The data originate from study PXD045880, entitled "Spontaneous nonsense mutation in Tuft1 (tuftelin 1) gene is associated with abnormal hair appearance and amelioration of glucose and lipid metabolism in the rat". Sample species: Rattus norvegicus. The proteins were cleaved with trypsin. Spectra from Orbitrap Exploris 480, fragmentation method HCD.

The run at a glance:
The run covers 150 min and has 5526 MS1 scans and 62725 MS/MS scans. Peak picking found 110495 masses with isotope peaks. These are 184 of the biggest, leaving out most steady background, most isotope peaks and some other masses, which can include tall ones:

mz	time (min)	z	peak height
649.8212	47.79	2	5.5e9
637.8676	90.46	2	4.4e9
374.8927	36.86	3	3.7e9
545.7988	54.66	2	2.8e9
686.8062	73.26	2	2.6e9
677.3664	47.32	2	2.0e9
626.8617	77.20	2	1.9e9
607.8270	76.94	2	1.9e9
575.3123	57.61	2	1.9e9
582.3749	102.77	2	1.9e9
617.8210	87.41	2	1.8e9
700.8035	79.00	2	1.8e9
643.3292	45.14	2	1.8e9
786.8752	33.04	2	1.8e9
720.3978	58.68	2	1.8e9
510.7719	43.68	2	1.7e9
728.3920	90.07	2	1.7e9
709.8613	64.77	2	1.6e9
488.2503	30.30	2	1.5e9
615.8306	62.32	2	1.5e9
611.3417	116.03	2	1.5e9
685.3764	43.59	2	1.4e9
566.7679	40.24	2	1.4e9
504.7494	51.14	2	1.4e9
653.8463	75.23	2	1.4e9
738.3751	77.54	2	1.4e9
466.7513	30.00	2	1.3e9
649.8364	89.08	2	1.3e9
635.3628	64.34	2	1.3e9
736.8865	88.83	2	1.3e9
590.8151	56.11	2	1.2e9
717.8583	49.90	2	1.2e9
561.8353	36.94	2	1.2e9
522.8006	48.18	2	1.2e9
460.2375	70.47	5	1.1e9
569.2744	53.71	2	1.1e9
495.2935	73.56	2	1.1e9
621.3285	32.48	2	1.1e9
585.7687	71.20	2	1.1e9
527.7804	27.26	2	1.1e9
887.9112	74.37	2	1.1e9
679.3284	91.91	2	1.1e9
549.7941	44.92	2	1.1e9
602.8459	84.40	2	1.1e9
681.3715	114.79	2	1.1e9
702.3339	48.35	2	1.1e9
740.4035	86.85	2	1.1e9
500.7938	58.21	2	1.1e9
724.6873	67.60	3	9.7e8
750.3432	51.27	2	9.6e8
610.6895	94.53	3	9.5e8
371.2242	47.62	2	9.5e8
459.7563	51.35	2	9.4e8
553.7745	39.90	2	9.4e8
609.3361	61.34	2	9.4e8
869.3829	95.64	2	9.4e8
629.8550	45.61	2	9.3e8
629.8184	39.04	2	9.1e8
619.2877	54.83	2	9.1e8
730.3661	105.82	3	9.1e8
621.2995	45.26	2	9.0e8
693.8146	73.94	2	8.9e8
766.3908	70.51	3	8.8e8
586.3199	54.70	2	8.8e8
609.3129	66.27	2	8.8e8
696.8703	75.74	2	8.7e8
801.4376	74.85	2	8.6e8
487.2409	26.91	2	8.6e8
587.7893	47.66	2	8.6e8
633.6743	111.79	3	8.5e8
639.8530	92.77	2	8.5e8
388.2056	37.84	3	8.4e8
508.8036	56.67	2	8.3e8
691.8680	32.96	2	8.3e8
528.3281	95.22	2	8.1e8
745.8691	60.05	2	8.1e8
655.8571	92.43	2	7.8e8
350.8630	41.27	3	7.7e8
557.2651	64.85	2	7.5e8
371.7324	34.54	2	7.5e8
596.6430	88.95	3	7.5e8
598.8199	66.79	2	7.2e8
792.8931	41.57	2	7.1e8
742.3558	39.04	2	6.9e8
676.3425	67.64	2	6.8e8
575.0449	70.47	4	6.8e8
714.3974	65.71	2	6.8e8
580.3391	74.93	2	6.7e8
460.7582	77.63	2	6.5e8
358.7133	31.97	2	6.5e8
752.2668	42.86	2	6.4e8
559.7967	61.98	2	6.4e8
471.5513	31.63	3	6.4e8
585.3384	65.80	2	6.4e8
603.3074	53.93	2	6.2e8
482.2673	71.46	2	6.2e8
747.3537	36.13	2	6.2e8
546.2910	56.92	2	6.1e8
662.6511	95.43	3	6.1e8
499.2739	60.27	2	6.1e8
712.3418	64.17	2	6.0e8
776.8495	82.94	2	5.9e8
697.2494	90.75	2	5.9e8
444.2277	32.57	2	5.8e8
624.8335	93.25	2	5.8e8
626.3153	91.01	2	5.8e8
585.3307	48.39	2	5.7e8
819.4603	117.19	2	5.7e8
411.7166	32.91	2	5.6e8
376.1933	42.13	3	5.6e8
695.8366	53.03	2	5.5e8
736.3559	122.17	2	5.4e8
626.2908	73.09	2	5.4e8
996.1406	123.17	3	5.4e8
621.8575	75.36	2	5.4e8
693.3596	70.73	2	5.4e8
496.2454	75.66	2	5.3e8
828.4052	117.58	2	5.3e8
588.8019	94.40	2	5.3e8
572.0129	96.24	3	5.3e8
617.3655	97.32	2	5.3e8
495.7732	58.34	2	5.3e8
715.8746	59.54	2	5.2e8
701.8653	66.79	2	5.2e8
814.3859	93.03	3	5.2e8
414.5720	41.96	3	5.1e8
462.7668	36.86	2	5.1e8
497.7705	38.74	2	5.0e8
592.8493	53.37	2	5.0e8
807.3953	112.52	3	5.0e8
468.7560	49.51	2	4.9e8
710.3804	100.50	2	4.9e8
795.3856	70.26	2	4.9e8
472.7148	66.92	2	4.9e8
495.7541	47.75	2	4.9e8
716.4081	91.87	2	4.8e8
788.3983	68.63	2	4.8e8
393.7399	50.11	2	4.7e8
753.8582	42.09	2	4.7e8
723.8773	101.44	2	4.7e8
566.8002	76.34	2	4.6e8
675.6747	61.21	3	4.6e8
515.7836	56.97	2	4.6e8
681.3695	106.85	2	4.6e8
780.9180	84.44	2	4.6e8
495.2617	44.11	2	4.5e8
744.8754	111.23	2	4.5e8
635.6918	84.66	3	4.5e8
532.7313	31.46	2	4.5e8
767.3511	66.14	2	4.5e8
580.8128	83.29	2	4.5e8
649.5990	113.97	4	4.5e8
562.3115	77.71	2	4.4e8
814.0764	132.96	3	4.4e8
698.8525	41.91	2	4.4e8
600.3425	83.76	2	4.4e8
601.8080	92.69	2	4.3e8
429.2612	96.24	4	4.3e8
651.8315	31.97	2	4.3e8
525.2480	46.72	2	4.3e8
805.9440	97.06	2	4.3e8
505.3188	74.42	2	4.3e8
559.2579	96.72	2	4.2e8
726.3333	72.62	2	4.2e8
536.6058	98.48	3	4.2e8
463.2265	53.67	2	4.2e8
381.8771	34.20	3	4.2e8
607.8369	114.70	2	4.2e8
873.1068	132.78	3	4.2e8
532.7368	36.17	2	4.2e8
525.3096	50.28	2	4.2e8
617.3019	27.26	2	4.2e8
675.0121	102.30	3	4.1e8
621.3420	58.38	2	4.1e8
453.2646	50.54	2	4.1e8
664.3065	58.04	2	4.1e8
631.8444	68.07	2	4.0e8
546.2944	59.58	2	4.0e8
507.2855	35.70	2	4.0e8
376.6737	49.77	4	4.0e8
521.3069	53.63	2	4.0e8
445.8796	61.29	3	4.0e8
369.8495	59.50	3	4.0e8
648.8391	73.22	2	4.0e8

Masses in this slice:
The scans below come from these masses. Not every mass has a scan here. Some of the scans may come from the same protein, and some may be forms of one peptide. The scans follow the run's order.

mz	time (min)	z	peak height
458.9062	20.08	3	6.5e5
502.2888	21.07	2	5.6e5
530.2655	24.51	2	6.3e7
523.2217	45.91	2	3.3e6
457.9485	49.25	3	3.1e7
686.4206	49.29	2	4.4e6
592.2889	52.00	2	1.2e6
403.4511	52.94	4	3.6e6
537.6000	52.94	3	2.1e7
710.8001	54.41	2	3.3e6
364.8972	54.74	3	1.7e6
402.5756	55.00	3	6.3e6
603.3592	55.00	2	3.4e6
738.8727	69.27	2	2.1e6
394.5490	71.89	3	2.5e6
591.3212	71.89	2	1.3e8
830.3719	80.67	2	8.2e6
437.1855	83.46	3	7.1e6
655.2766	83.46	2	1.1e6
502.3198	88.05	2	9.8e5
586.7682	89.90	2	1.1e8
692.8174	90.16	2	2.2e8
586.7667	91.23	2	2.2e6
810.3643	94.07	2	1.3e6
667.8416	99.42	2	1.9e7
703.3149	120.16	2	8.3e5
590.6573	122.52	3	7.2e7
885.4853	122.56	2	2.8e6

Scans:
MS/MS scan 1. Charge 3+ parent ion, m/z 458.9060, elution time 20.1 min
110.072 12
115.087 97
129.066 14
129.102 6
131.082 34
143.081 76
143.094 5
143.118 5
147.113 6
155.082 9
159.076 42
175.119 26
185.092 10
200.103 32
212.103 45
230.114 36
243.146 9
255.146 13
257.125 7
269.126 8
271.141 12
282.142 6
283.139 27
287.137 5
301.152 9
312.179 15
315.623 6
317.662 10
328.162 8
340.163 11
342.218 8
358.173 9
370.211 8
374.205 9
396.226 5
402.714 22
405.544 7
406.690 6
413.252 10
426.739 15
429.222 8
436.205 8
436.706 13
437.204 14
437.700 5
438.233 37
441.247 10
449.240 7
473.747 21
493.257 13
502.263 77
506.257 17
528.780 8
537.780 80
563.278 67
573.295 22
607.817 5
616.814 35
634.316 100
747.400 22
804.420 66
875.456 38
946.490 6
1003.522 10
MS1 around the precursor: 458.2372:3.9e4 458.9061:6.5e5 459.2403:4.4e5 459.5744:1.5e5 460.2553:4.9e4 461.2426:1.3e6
Best match: AASAAGAAGLAGGHHR [99%]
Source protein: General transcription factor IIE subunit 1 (Gtf2e1, A6IR94)
Labelled peaks: 175.119: y1; 312.179: y2; 449.240: y3; 506.257: y4; 563.278: y5; 282.142: y5^2; 634.316: y6; 317.662: y6^2; 747.400: y7; 374.205: y7^2; 804.420: y8; 402.714: y8^2; 875.456: y9; 438.233: y9^2; 946.490: y10; 473.747: y10^2; 1003.522: y11; 502.263: y11^2; 537.780: y12^2; 573.295: y13^2; 616.814: y14^2; 143.081: b2; 230.114: b3; 301.152: b4; 607.817: y14-H2O^2; 212.103: b3-H2O; 283.139: b4-H2O; 115.087: a2; 129.066: internal AG; 131.082: internal AS-CO; 159.076: internal AS; 200.103: internal AAG; 257.125: internal GAAG; 271.141: internal AAGA; 287.137: internal SAAG; 110.072: imm(H)

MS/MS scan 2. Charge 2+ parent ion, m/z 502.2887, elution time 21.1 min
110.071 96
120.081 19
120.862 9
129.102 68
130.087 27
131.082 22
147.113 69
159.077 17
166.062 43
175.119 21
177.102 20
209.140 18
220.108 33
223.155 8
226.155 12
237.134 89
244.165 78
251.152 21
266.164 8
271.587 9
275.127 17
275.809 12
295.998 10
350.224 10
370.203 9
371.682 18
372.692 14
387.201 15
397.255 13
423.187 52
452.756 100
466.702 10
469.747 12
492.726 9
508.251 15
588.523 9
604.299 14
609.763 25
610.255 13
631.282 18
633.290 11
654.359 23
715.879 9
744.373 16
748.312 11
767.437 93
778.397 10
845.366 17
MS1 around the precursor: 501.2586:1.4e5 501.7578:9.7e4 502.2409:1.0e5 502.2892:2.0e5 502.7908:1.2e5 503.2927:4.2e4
Best match: VHLQEHLK [99%]
Source protein: Metaxin (Mtx3, A0ABK0LPS2)
Labelled peaks: 147.113: y1; 397.255: y3; 654.359: y5; 767.437: y6; 452.756: y7^2; 237.134: b2; 350.224: b3; 744.373: b6; 372.692: b6^2; 129.102: y1-H2O; 130.087: y1-NH3; 209.140: a2; 223.155: internal HL-CO; 251.152: internal HL; 508.251: internal HLQE; 110.071: imm(H)

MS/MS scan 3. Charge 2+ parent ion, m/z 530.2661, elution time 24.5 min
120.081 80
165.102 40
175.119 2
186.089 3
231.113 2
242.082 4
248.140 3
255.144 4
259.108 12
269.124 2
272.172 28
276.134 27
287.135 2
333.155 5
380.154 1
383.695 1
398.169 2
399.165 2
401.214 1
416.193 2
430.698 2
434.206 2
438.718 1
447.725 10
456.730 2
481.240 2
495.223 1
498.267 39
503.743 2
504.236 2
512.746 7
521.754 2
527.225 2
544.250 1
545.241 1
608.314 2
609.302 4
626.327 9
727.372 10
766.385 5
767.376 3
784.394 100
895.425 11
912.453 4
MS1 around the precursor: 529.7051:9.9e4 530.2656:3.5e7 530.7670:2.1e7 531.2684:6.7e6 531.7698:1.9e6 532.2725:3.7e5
Best match: FQGTQPEPR [99%]
Source protein: 3-mercaptopyruvate sulfurtransferase (Mpst, P97532)
Labelled peaks: 175.119: y1; 272.172: y2; 401.214: y3; 498.267: y4; 626.327: y5; 727.372: y6; 784.394: y7; 912.453: y8; 456.730: y8^2; 276.134: b2; 333.155: b3; 434.206: b4; 255.144: y2-NH3; 481.240: y4-NH3; 608.314: y5-H2O; 609.302: y5-NH3; 766.385: y7-H2O; 383.695: y7-H2O^2; 895.425: y8-NH3; 447.725: y8-H2O^2; 259.108: b2-NH3; 416.193: b4-H2O; 544.250: b5-H2O; 248.140: a2; 521.754: parent-NH3^2; 186.089: internal QG; 269.124: internal QGT-H2O; 287.135: internal QGT; 120.081: imm(F)

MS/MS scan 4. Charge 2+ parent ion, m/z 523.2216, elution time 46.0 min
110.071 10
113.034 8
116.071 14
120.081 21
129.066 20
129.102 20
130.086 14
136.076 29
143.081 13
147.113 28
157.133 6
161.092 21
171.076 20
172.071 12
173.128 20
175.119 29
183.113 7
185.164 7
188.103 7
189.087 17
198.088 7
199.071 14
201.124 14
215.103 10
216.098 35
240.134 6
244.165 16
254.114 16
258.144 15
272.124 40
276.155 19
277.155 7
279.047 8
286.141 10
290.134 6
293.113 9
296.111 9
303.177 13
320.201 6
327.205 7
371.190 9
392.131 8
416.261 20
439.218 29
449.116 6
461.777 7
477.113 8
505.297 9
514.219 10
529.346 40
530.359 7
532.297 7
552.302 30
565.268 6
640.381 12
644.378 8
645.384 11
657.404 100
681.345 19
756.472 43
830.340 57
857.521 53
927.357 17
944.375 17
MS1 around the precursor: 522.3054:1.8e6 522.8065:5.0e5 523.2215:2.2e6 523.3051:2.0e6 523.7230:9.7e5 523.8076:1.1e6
Best match: TNC[Methylthio]ELYEK [99%]
Source protein: Albumin (Alb, P02770)
Labelled peaks: 147.113: y1; 276.155: y2; 439.218: y3; 552.302: y4; 681.345: y5; 830.340: y6; 216.098: b2; 129.102: y1-H2O; 130.086: y1-NH3; 258.144: y2-H2O; 927.357: y7-NH3; 198.088: b2-H2O; 199.071: b2-NH3; 477.113: b4-NH3; 188.103: a2; 514.219: parent-H2O^2; 392.131: internal C[Methylthio]EL; 136.076: imm(Y)

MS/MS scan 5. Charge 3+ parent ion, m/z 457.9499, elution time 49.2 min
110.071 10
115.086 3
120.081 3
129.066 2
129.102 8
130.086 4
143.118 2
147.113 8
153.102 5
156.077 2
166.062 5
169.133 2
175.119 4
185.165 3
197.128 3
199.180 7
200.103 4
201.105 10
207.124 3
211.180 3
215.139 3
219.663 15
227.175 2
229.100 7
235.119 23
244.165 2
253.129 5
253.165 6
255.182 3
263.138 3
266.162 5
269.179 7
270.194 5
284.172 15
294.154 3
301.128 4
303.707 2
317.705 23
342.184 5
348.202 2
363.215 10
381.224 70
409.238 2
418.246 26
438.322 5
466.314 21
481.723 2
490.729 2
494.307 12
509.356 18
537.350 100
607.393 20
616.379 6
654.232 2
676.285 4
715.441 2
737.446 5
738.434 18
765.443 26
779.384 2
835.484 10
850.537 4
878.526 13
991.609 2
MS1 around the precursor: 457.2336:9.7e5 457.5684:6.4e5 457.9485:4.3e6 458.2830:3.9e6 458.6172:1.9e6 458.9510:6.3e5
Best match: IRPVAPMLIPHK [99%]
Source protein: Steroid 17-alpha-hydroxylase/17,20 lyase (Cyp17a1, P11715)
Labelled peaks: 147.113: y1; 284.172: y2; 381.224: y3; 494.307: y4; 607.393: y5; 738.434: y6; 835.484: y7; 418.246: y7^2; 270.194: b2; 466.314: b4; 537.350: b5; 269.179: b5^2; 317.705: b6^2; 765.443: b7; 878.526: b8; 991.609: b9; 129.102: y1-H2O; 130.086: y1-NH3; 266.162: y2-H2O; 363.215: y3-H2O; 253.165: b2-NH3; 175.119: b3-H2O^2; 438.322: a4; 509.356: a5; 737.446: a7; 850.537: a8; 169.133: internal PV-CO; 197.128: internal PV; 199.180: internal LI-CO; 201.105: internal PM-CO; 207.124: internal PH-CO; 227.175: internal LI; 229.100: internal PM; 235.119: internal PH; 342.184: internal PML; 348.202: internal IPH; 110.071: imm(H)

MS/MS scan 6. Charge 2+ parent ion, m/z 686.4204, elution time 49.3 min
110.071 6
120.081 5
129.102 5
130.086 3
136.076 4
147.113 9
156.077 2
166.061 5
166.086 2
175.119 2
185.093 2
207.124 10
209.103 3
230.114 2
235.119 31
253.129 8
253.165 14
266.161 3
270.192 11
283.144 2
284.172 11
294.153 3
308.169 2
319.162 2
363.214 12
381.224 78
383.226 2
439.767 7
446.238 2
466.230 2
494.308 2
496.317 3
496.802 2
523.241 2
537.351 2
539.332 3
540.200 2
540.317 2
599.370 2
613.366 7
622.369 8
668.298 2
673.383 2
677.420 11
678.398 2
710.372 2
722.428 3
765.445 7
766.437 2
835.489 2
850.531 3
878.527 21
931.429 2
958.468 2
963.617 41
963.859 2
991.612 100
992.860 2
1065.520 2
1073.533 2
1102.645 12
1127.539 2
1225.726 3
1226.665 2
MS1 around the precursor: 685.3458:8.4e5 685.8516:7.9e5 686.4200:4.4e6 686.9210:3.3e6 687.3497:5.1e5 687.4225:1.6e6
The same neutral mass as scan 5, at another charge and at about the same time. Recurring here: scan 5's b7, b8, b9, y1, y2, y3, y4 and y7.
Best match: IRPVAPMLIPHK [99%]
Source protein: Steroid 17-alpha-hydroxylase/17,20 lyase (Cyp17a1, P11715)
Labelled peaks: 147.113: y1; 284.172: y2; 381.224: y3; 494.308: y4; 835.489: y7; 1102.645: y10; 270.192: b2; 537.351: b5; 765.445: b7; 383.226: b7^2; 878.527: b8; 439.767: b8^2; 991.612: b9; 1225.726: b11; 613.366: b11^2; 129.102: y1-H2O; 130.086: y1-NH3; 266.161: y2-H2O; 363.214: y3-H2O; 253.165: b2-NH3; 850.531: a8; 963.617: a9; 207.124: internal PH-CO; 235.119: internal PH; 110.071: imm(H)

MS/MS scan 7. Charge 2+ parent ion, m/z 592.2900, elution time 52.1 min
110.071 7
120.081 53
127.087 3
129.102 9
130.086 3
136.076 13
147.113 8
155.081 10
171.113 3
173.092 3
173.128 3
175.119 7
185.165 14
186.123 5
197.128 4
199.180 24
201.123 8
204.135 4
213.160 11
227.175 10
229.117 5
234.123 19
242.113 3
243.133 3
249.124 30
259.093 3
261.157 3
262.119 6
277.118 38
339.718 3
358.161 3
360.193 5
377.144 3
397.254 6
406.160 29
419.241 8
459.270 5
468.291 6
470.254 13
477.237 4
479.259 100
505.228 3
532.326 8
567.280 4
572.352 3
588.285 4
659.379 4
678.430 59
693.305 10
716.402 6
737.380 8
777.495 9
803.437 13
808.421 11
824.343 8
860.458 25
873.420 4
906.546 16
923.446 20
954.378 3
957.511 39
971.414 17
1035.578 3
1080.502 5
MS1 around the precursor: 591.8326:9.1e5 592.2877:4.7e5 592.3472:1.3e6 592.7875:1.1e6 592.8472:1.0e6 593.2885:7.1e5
Best match: VLFMSSEENK [99%]
Source protein: Glycoprotein-N-acetylgalactosamine 3-beta-galactosyltransferase 1 (C1galt1, Q9JJ05)
Labelled peaks: 147.113: y1; 261.157: y2; 693.305: y6; 824.343: y7; 971.414: y8; 213.160: b2; 129.102: y1-H2O; 130.086: y1-NH3; 185.165: a2; 120.081: imm(F)
Likely interfering peptide: FEEVPIAHIK [z=2] - 277.118: b2; 397.254: y3; 406.160: b3; 468.291: y4; 505.228: b4; 678.430: y6; 777.495: y7; 906.546: y8; 1035.578: y9

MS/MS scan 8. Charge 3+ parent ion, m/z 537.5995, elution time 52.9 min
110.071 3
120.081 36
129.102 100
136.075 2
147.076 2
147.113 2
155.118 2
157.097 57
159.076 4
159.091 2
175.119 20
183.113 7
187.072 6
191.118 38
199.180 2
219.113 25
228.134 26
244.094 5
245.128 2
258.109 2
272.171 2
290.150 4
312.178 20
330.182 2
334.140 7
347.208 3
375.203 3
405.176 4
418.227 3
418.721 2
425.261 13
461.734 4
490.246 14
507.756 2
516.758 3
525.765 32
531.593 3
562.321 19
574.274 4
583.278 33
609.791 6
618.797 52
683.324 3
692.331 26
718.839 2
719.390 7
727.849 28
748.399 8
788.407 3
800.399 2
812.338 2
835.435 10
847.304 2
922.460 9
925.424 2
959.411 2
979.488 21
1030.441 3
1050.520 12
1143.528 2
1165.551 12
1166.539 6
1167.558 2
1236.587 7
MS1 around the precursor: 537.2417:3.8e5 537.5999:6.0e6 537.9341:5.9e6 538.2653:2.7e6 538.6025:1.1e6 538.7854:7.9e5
Best match: GVAFADAGSSWHLHR [99%]
Source protein: Steroid 17-alpha-hydroxylase/17,20 lyase (Cyp17a1, P11715)
Labelled peaks: 175.119: y1; 312.178: y2; 425.261: y3; 562.321: y4; 748.399: y5; 835.435: y6; 922.460: y7; 461.734: y7^2; 979.488: y8; 490.246: y8^2; 1050.520: y9; 525.765: y9^2; 1165.551: y10; 583.278: y10^2; 1236.587: y11; 618.797: y11^2; 692.331: y12^2; 727.849: y13^2; 157.097: b2; 228.134: b3; 375.203: b4; 718.839: b14^2; 516.758: y9-H2O^2; 574.274: y10-H2O^2; 609.791: y11-H2O^2; 683.324: y12-H2O^2; 129.102: a2; 347.208: a4; 531.593: parent-H2O^3; 159.076: internal AD-CO; 187.072: internal AD; 191.118: internal AF-CO; 219.113: internal AF; 244.094: internal DAG; 258.109: internal ADA; 290.150: internal AFA; 334.140: internal FAD; 405.176: internal AFAD; 110.071: imm(H); 120.081: imm(F); 159.091: imm(W)

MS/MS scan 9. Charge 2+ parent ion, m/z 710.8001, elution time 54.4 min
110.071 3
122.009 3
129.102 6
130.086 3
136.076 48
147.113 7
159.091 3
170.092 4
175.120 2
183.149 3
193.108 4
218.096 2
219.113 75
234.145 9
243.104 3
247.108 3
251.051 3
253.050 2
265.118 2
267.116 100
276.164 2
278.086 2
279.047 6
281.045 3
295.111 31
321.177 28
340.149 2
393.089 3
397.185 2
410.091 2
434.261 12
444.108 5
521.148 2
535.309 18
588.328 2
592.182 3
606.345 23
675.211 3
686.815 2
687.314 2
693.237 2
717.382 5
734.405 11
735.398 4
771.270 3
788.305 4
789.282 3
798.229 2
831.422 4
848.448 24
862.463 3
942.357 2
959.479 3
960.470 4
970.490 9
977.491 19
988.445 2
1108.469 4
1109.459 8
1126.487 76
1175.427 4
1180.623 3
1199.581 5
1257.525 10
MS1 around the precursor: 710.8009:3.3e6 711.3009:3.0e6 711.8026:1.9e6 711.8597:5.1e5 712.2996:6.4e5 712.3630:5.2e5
Best match: YMC[Methylthio]ENQATISSK [99%]
Source protein: Albumin (Alb, P02770)
Labelled peaks: 147.113: y1; 234.145: y2; 321.177: y3; 434.261: y4; 535.309: y5; 606.345: y6; 734.405: y7; 848.448: y8; 977.491: y9; 1126.487: y10; 1257.525: y11; 295.111: b2; 444.108: b3; 129.102: y1-H2O; 130.086: y1-NH3; 717.382: y7-NH3; 831.422: y8-NH3; 959.479: y9-H2O; 960.470: y9-NH3; 1108.469: y10-H2O; 1109.459: y10-NH3; 798.229: b6-NH3; 267.116: a2; 251.051: internal C[Methylthio]E-CO; 253.050: internal MC[Methylthio]-CO; 279.047: internal C[Methylthio]E; 281.045: internal MC[Methylthio]; 393.089: internal C[Methylthio]EN; 521.148: internal C[Methylthio]ENQ; 136.076: imm(Y)

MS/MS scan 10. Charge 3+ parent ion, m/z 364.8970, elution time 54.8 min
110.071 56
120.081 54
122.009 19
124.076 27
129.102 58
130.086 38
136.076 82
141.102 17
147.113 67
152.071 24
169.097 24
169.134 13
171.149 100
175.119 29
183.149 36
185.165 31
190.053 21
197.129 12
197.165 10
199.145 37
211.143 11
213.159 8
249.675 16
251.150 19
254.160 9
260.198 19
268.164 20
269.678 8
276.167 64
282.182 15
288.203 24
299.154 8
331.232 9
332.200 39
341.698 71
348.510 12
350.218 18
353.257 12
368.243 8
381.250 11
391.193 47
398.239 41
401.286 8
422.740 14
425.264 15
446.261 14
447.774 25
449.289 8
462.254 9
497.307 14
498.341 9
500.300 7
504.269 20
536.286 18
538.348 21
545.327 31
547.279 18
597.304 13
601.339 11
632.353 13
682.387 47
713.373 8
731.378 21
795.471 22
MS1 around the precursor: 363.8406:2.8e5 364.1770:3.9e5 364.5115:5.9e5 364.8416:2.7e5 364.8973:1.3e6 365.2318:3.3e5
Best match: VVVLHVDALK [99%]
Source protein: Protein RRP5 homolog (Pdcd11, D3ZNI3)
Labelled peaks: 147.113: y1; 260.198: y2; 331.232: y3; 446.261: y4; 545.327: y5; 682.387: y6; 341.698: y6^2; 795.471: y7; 398.239: y7^2; 447.774: y8^2; 497.307: y9^2; 199.145: b2; 129.102: y1-H2O; 130.086: y1-NH3; 171.149: a2; 350.218: internal VLH; 449.289: internal VVLH; 110.071: imm(H)

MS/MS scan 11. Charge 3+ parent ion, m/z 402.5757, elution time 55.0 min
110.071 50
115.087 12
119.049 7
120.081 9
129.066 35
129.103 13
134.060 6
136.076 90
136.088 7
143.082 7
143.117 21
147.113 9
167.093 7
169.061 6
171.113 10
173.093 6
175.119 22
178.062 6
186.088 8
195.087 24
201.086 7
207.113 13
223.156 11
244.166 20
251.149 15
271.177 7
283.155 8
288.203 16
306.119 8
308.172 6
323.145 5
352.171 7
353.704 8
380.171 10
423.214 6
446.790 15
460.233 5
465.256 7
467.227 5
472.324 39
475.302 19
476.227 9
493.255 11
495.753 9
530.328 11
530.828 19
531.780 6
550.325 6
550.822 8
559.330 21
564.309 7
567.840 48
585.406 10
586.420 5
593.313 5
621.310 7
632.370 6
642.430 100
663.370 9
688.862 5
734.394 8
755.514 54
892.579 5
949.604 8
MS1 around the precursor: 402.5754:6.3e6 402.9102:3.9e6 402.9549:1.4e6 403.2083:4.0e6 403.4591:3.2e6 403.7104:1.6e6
Best match: AGQGHIGLALLR [99%]
Source protein: Iron-sulfur cluster assembly factor IBA57, mitochondrial (Iba57, D4ADG2)
Labelled peaks: 175.119: y1; 288.203: y2; 472.324: y4; 585.406: y5; 642.430: y6; 755.514: y7; 892.579: y8; 446.790: y8^2; 475.302: y9^2; 567.840: y11^2; 129.066: b2; 621.310: b7; 734.394: b8; 271.177: y2-NH3; 559.330: y11-NH3^2; 593.313: a7; 143.117: internal IG-CO; 167.093: internal GH-CO; 171.113: internal IG; 186.088: internal GQ; 195.087: internal GH; 223.156: internal HI-CO; 251.149: internal HI; 308.172: internal GHI; 323.145: internal QGH; 380.171: internal GQGH; 110.071: imm(H)

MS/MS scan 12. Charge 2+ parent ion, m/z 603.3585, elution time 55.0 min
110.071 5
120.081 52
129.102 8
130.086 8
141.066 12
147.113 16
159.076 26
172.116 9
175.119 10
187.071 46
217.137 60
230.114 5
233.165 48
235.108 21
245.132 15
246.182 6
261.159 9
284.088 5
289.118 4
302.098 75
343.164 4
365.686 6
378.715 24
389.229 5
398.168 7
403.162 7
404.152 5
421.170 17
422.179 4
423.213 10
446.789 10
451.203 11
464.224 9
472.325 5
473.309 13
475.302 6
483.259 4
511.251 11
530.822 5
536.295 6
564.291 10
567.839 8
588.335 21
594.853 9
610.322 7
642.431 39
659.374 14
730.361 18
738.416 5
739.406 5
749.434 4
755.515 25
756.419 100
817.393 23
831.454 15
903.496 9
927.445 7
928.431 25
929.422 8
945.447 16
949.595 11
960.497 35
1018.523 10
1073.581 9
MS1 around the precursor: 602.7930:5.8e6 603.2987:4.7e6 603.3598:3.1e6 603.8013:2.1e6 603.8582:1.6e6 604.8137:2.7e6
The same neutral mass as scan 11, in a different charge state and at about the same time. The peaks in common include that scan's y1, y4, y6, y7, y8^2, y9^2 and y11^2.
Best match: AGQGHIGLALLR [90%]
Source protein: Iron-sulfur cluster assembly factor IBA57, mitochondrial (Iba57, D4ADG2)
Labelled peaks: 175.119: y1; 472.325: y4; 642.431: y6; 755.515: y7; 446.789: y8^2; 949.595: y9; 475.302: y9^2; 567.839: y11^2; 451.203: b5; 564.291: b6; 530.822: y10-NH3^2; 423.213: a5; 536.295: a6; 594.853: parent-NH3^2; 110.071: imm(H)

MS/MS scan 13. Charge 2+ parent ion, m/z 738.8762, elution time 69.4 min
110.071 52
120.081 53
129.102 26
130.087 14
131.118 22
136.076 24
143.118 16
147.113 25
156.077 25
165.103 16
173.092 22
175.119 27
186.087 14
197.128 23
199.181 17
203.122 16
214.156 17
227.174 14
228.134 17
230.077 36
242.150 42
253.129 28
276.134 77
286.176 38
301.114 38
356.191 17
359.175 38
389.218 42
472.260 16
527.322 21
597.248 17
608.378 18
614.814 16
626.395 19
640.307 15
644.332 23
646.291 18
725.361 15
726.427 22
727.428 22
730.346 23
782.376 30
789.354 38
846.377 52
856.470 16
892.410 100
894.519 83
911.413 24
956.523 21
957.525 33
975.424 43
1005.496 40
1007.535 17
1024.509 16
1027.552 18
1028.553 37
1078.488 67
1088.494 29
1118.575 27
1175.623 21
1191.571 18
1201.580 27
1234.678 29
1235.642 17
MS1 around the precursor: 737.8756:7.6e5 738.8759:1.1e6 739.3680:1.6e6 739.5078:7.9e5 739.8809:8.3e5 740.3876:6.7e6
Best match: MVQLLGSNLSSGDR [90%]
Source protein: HEAT repeat-containing protein 1 (Heatr1, M0R3U0)
Labelled peaks: 175.119: y1; 892.410: y9; 1005.496: y10; 1118.575: y11; 359.175: b3; 472.260: b4; 956.523: b9; 730.346: y7-H2O; 614.814: y12-H2O^2; 203.122: a2

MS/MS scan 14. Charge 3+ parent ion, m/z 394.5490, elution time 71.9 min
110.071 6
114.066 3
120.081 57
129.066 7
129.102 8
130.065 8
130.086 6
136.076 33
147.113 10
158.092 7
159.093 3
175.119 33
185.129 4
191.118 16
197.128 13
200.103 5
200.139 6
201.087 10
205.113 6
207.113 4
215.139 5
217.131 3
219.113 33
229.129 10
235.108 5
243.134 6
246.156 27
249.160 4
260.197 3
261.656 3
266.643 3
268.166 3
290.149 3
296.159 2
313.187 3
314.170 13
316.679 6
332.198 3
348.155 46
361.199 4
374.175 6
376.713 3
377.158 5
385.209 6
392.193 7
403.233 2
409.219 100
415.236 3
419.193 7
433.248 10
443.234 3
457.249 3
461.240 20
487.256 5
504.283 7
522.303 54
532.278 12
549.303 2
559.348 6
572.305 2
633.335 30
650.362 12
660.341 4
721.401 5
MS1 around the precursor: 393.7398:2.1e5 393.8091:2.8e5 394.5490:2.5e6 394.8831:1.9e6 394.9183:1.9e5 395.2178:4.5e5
Best match: FAELAQIYAR [99%]
Source protein: Omega-amidase NIT2 (Nit2, Q497B0)
Labelled peaks: 175.119: y1; 246.156: y2; 409.219: y3; 205.113: y3^2; 522.303: y4; 261.656: y4^2; 650.362: y5; 721.401: y6; 219.113: b2; 348.155: b3; 461.240: b4; 532.278: b5; 660.341: b6; 158.092: y1-NH3; 229.129: y2-NH3; 392.193: y3-NH3; 633.335: y5-NH3; 191.118: a2; 504.283: a5; 185.129: internal LA; 200.103: internal AQ; 201.087: internal AE; 207.113: internal YA-CO; 215.139: internal EL-CO; 235.108: internal YA; 243.134: internal EL; 296.159: internal AEL-H2O; 313.187: internal LAQ; 314.170: internal AEL; 385.209: internal AELA; 120.081: imm(F); 136.076: imm(Y)

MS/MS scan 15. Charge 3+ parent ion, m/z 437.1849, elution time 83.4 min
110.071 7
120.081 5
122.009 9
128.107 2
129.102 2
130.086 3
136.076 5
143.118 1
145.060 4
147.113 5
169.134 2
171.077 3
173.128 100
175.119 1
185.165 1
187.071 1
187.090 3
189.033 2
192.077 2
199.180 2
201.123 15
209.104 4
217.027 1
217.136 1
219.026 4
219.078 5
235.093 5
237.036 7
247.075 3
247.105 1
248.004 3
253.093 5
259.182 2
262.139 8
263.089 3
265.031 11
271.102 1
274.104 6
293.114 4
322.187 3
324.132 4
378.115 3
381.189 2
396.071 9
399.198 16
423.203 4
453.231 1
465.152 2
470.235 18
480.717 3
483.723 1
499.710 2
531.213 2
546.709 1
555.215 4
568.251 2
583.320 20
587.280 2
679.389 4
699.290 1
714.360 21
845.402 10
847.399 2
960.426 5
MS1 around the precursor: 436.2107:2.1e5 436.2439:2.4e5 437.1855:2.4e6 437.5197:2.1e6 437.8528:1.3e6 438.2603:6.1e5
Best match: SLC[Methylthio]DMMLAHDK [99%]
Source protein: Steroid 17-alpha-hydroxylase/17,20 lyase (Cyp17a1, P11715)
Labelled peaks: 147.113: y1; 262.139: y2; 399.198: y3; 470.235: y4; 583.320: y5; 714.360: y6; 845.402: y7; 423.203: y7^2; 960.426: y8; 480.717: y8^2; 555.215: y9^2; 201.123: b2; 465.152: b4; 129.102: y1-H2O; 130.086: y1-NH3; 381.189: y3-H2O; 173.128: a2; 209.104: internal AH; 219.078: internal DM-CO; 235.093: internal LC[Methylthio]-CO; 237.036: internal C[Methylthio]D-CO; 247.075: internal DM; 253.093: internal HD; 263.089: internal LC[Methylthio]; 265.031: internal C[Methylthio]D; 322.187: internal LAH; 324.132: internal AHD; 378.115: internal LC[Methylthio]D; 396.071: internal C[Methylthio]DM; 110.071: imm(H)

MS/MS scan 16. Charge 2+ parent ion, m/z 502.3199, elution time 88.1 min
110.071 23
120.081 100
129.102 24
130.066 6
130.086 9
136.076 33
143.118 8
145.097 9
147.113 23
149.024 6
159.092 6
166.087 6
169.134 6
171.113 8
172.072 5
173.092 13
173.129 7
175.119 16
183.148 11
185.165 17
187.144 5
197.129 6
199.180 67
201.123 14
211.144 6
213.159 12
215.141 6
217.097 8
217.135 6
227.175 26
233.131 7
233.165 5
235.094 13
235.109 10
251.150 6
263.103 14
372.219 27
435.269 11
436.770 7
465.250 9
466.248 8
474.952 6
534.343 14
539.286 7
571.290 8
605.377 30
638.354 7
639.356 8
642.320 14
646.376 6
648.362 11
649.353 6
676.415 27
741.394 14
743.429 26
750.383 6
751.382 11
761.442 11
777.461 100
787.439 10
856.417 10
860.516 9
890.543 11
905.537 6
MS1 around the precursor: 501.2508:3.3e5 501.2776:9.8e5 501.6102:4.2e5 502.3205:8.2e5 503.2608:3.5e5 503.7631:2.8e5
Best match: LLTAAVLFR [99%]
Source protein: Proton-coupled folate transporter (Slc46a1, Q5EBA8)
Labelled peaks: 175.119: y1; 435.269: y3; 534.343: y4; 605.377: y5; 676.415: y6; 777.461: y7; 890.543: y8; 227.175: b2; 436.770: y8-H2O^2; 199.180: a2; 143.118: internal AV-CO; 145.097: internal TA-CO; 171.113: internal AV; 173.092: internal TA; 185.165: internal VL-CO; 187.144: internal LT-CO; 197.129: internal LT-H2O; 213.159: internal VL; 215.141: internal LT; 120.081: imm(F)

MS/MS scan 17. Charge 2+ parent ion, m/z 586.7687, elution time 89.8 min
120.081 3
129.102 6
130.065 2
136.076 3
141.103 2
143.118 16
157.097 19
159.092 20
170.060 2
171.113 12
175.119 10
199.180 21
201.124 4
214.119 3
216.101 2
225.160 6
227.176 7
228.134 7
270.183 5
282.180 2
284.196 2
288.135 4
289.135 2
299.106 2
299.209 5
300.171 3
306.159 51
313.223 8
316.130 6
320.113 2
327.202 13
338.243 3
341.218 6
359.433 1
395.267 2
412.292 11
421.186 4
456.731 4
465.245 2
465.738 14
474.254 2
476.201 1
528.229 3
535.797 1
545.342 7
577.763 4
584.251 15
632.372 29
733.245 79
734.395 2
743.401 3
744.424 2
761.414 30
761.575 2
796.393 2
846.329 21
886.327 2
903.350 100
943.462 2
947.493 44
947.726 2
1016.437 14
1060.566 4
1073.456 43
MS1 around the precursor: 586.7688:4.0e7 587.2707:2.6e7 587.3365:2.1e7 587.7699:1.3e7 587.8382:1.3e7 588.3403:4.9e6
Best match: VGLGIC[Methylthio]YDMR [99%]
Source protein: Omega-amidase NIT2 (Nit2, Q497B0)
Labelled peaks: 175.119: y1; 306.159: y2; 421.186: y3; 584.251: y4; 733.245: y5; 846.329: y6; 903.350: y7; 1016.437: y8; 1073.456: y9; 157.097: b2; 270.183: b3; 327.202: b4; 289.135: y2-NH3; 886.327: y7-NH3; 528.229: y9-H2O^2; 129.102: a2; 299.209: a4; 577.763: parent-H2O^2; 143.118: internal GL-CO; 171.113: internal GL; 228.134: internal GLG; 284.196: internal LGI; 341.218: internal GLGI; 136.076: imm(Y)
Likely interfering peptide: LLWESGSLLR [z=2] - 227.176: b2; 545.342: y5; 632.372: y6; 761.414: y7; 947.493: y8

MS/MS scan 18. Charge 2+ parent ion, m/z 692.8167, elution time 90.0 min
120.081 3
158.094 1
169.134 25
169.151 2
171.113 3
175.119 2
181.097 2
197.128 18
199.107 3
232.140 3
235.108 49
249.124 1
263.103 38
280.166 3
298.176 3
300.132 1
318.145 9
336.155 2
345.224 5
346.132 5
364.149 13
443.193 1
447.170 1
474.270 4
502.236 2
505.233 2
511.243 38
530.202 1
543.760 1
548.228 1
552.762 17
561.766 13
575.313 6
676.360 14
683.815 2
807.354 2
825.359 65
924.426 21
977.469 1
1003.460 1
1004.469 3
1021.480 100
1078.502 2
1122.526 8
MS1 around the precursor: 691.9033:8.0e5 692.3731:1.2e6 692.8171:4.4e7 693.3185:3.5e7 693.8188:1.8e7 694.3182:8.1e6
Best match: DFTPVC[Methylthio]TTELGR [99%]
Source protein: Peroxiredoxin-6 (Prdx6, O35244)
Labelled peaks: 175.119: y1; 232.140: y2; 345.224: y3; 474.270: y4; 575.313: y5; 676.360: y6; 825.359: y7; 924.426: y8; 1021.480: y9; 511.243: y9^2; 1122.526: y10; 561.766: y10^2; 263.103: b2; 364.149: b3; 158.094: y1-NH3; 807.354: y7-H2O; 1003.460: y9-H2O; 502.236: y9-H2O^2; 552.762: y10-H2O^2; 443.193: b4-H2O; 235.108: a2; 336.155: a3; 683.815: parent-H2O^2; 169.134: internal PV-CO; 171.113: internal LG; 181.097: internal TP-H2O; 197.128: internal PV; 199.107: internal TP; 249.124: internal FT; 280.166: internal TPV-H2O; 298.176: internal TPV; 447.170: internal TPVC[Methylthio]; 120.081: imm(F)

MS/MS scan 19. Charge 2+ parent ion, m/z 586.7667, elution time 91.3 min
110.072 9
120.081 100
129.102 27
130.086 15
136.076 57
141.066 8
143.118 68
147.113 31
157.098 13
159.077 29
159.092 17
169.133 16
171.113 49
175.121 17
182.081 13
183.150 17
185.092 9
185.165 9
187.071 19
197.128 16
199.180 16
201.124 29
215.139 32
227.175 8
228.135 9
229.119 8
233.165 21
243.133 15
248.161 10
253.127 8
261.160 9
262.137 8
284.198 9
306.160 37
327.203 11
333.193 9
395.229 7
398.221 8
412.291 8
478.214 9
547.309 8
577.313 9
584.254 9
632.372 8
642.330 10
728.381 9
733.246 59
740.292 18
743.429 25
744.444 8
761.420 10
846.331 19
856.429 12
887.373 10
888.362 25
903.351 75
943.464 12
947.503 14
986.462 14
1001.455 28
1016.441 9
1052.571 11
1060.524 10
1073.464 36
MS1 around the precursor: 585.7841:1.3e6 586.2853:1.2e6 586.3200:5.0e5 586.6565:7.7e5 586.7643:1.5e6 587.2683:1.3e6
Same precursor as scan 17, but 2 min later. The peaks in common include that scan's y1, y2, y4, y5, y6, y7, y8 and y9.
Best match: VGLGIC[Methylthio]YDMR [99%]
Source protein: Omega-amidase NIT2 (Nit2, Q497B0)
Labelled peaks: 175.121: y1; 306.160: y2; 584.254: y4; 733.246: y5; 846.331: y6; 903.351: y7; 1016.441: y8; 1073.464: y9; 157.098: b2; 327.203: b4; 129.102: a2; 228.135: internal GLG; 284.198: internal LGI; 136.076: imm(Y)

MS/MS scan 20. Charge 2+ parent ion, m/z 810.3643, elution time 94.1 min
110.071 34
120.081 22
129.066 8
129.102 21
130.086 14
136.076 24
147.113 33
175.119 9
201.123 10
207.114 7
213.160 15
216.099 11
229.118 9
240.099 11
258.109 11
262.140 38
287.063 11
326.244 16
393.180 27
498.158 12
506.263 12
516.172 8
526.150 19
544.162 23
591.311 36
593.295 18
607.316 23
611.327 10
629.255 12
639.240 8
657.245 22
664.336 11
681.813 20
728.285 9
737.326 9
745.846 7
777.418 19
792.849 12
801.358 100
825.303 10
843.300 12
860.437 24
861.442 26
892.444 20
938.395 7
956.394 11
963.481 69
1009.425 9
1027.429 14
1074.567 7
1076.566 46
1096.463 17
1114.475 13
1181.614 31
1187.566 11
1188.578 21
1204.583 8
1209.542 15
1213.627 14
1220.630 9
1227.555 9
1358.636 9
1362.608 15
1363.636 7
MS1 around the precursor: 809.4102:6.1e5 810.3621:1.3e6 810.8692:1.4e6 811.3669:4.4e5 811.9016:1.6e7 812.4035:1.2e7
Best match: EQC[Methylthio]HLADLASLMDK [99%]
Source protein: Small ribosomal subunit protein mS27 (Mrps27, D4A3E8)
Labelled peaks: 147.113: y1; 262.140: y2; 393.180: y3; 506.263: y4; 593.295: y5; 664.336: y6; 777.418: y7; 892.444: y8; 963.481: y9; 1076.566: y10; 1213.627: y11; 607.316: y11^2; 1362.608: y12; 681.813: y12^2; 745.846: y13^2; 258.109: b2; 544.162: b4; 657.245: b5; 728.285: b6; 956.394: b8; 1027.429: b9; 1114.475: b10; 1227.555: b11; 129.102: y1-H2O; 130.086: y1-NH3; 240.099: b2-H2O; 526.150: b4-H2O; 639.240: b5-H2O; 825.303: b7-H2O; 938.395: b8-H2O; 1009.425: b9-H2O; 1096.463: b10-H2O; 1209.542: b11-H2O; 516.172: a4; 629.255: a5; 801.358: parent-H2O^2; 201.123: internal SL; 229.118: internal DL; 287.063: internal C[Methylthio]H; 110.071: imm(H)

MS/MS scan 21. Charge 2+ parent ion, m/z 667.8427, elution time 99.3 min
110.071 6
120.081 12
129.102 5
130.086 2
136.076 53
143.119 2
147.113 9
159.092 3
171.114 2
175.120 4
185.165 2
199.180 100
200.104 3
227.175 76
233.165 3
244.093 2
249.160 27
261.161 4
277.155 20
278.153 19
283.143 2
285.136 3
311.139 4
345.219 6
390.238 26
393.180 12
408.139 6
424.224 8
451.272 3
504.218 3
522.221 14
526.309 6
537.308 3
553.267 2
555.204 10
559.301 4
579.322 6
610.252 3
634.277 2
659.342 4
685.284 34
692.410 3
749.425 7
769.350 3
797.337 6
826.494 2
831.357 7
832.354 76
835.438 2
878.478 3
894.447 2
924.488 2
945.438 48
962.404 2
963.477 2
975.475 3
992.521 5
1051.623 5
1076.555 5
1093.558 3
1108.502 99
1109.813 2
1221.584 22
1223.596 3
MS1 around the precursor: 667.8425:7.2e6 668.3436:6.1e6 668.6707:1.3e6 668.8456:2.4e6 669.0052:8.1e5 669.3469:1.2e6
Best match: ILYLFYEDMK [99%]
Source protein: Sulfotransferase 1C1 (Sult1c1, P50237) (or a close relative)
Labelled peaks: 147.113: y1; 278.153: y2; 393.180: y3; 522.221: y4; 685.284: y5; 832.354: y6; 945.438: y7; 1108.502: y8; 1221.584: y9; 227.175: b2; 390.238: b3; 129.102: y1-H2O; 130.086: y1-NH3; 924.488: b7-H2O; 199.180: a2; 233.165: internal LF-CO; 249.160: internal LY-CO; 261.161: internal LF; 277.155: internal LY; 283.143: internal FY-CO; 311.139: internal FY; 408.139: internal YED; 424.224: internal YLF; 537.308: internal LYLF; 553.267: internal LFYE; 555.204: internal FYED; 120.081: imm(F); 136.076: imm(Y)
Likely interfering peptide: HFYWYLTNEGIQYLR [z=3] - 175.120: y1; 285.136: b2; 579.322: y4; 634.277: b4; 692.410: y5; 749.425: y6; 797.337: b5; 878.478: y7; 992.521: y8; 1093.558: y9

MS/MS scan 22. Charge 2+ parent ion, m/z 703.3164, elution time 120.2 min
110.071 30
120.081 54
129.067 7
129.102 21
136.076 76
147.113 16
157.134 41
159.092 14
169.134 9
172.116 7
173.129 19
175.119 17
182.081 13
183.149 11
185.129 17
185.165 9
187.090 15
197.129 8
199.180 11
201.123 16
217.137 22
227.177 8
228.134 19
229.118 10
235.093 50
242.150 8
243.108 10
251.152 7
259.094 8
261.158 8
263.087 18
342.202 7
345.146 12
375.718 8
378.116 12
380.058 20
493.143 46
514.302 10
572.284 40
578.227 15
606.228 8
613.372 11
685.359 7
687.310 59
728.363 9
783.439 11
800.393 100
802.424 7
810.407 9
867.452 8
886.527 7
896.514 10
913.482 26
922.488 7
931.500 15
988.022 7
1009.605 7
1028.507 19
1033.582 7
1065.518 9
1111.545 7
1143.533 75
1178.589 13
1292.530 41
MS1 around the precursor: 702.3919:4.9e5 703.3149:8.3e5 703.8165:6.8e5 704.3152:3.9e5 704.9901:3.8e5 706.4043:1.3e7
Best match: LC[Methylthio]DDILDSYFR [90%]
Source protein: Metaxin (Mtx3, A0ABK0LPS2)
Labelled peaks: 175.119: y1; 572.284: y4; 687.310: y5; 800.393: y6; 913.482: y7; 1028.507: y8; 1143.533: y9; 1292.530: y10; 263.087: b2; 378.116: b3; 493.143: b4; 606.228: b5; 235.093: a2; 199.180: internal IL-CO; 201.123: internal DI-CO; 227.177: internal IL; 229.118: internal DI; 342.202: internal DIL; 380.058: internal C[Methylthio]DD; 120.081: imm(F); 136.076: imm(Y)

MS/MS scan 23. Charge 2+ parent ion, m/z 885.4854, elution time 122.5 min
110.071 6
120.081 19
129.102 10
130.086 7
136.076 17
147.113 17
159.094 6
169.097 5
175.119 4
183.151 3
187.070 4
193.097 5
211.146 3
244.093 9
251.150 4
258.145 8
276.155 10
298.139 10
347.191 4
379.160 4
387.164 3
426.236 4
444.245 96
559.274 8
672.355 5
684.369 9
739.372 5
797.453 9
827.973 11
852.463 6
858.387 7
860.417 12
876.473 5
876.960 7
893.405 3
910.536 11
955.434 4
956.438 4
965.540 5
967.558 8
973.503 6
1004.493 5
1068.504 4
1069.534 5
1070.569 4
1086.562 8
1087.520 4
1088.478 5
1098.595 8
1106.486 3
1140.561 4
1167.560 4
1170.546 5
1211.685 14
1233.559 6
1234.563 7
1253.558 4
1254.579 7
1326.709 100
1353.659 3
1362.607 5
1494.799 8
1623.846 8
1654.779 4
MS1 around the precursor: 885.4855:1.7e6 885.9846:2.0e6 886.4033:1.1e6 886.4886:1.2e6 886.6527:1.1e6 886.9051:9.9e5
Best match: DRDLAILLGMLDPAEK [90%]
Source protein: Peroxiredoxin-6 (Prdx6, O35244)
Labelled peaks: 147.113: y1; 276.155: y2; 347.191: y3; 444.245: y4; 559.274: y5; 672.355: y6; 860.417: y8; 973.503: y9; 827.973: y15^2; 387.164: b3; 684.369: b6; 797.453: b7; 910.536: b8; 967.558: b9; 1098.595: b10; 1211.685: b11; 1326.709: b12; 1494.799: b14; 1623.846: b15; 129.102: y1-H2O; 130.086: y1-NH3; 258.145: y2-H2O; 426.236: y4-H2O; 876.473: parent-H2O^2; 876.960: parent-NH3^2; 169.097: internal PA; 298.139: internal PAE

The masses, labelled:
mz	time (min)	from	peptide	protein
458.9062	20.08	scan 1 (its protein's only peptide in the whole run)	AASAAGAAGLAGGHHR	Gtf2e1 (rests on one peptide)
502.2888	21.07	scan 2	VHLQEHLK	Mtx3
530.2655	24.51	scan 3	FQGTQPEPR	Mpst
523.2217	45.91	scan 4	TNC[Methylthio]ELYEK	Alb
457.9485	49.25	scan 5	IRPVAPMLIPHK	Cyp17a1
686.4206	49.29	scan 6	IRPVAPMLIPHK	Cyp17a1
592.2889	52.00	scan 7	VLFMSSEENK	C1galt1
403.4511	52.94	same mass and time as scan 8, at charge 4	GVAFADAGSSWHLHR	Cyp17a1
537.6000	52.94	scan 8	GVAFADAGSSWHLHR	Cyp17a1
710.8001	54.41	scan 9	YMC[Methylthio]ENQATISSK	Alb
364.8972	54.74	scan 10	VVVLHVDALK	Pdcd11
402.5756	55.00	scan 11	AGQGHIGLALLR	Iba57
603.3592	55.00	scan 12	AGQGHIGLALLR	Iba57
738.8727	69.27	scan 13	MVQLLGSNLSSGDR	Heatr1
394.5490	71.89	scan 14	FAELAQIYAR	Nit2
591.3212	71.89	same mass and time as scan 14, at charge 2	FAELAQIYAR	Nit2
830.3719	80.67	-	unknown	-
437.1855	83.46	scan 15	SLC[Methylthio]DMMLAHDK	Cyp17a1
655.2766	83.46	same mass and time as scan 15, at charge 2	SLC[Methylthio]DMMLAHDK	Cyp17a1
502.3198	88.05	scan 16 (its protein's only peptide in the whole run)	LLTAAVLFR	Slc46a1 (rests on one peptide)
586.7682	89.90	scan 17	VGLGIC[Methylthio]YDMR	Nit2
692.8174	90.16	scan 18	DFTPVC[Methylthio]TTELGR	Prdx6
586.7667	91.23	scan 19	VGLGIC[Methylthio]YDMR	Nit2
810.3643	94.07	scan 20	EQC[Methylthio]HLADLASLMDK	Mrps27
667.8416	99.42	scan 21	ILYLFYEDMK	Sult1c1 (or a close relative)
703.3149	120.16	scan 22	LC[Methylthio]DDILDSYFR	Mtx3
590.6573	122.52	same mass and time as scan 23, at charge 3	DRDLAILLGMLDPAEK	Prdx6
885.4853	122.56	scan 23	DRDLAILLGMLDPAEK	Prdx6

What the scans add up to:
- Scans 2 and 22: 2 peptides of Metaxin (Mtx3, A0ABK0LPS2). These scans cover residues 217-224 and 232-242 of its 311 residues.
- Scans 4 and 9: 2 peptides of Albumin (Alb, P02770). These scans cover residues 287-298 and 414-421 of its 608 residues.
- Scans 5, 6, 8 and 15: 3 peptides of Steroid 17-alpha-hydroxylase/17,20 lyase (Cyp17a1, P11715). These scans cover residues 111-125, 151-161 and 362-373 of its 507 residues.
- Scans 14, 17 and 19: 2 peptides of Omega-amidase NIT2 (Nit2, Q497B0). These scans cover residues 148-167 of its 276 residues.
- Scans 18 and 23: 2 peptides of Peroxiredoxin-6 (Prdx6, O35244). These scans cover residues 42-53 and 107-122 of its 224 residues.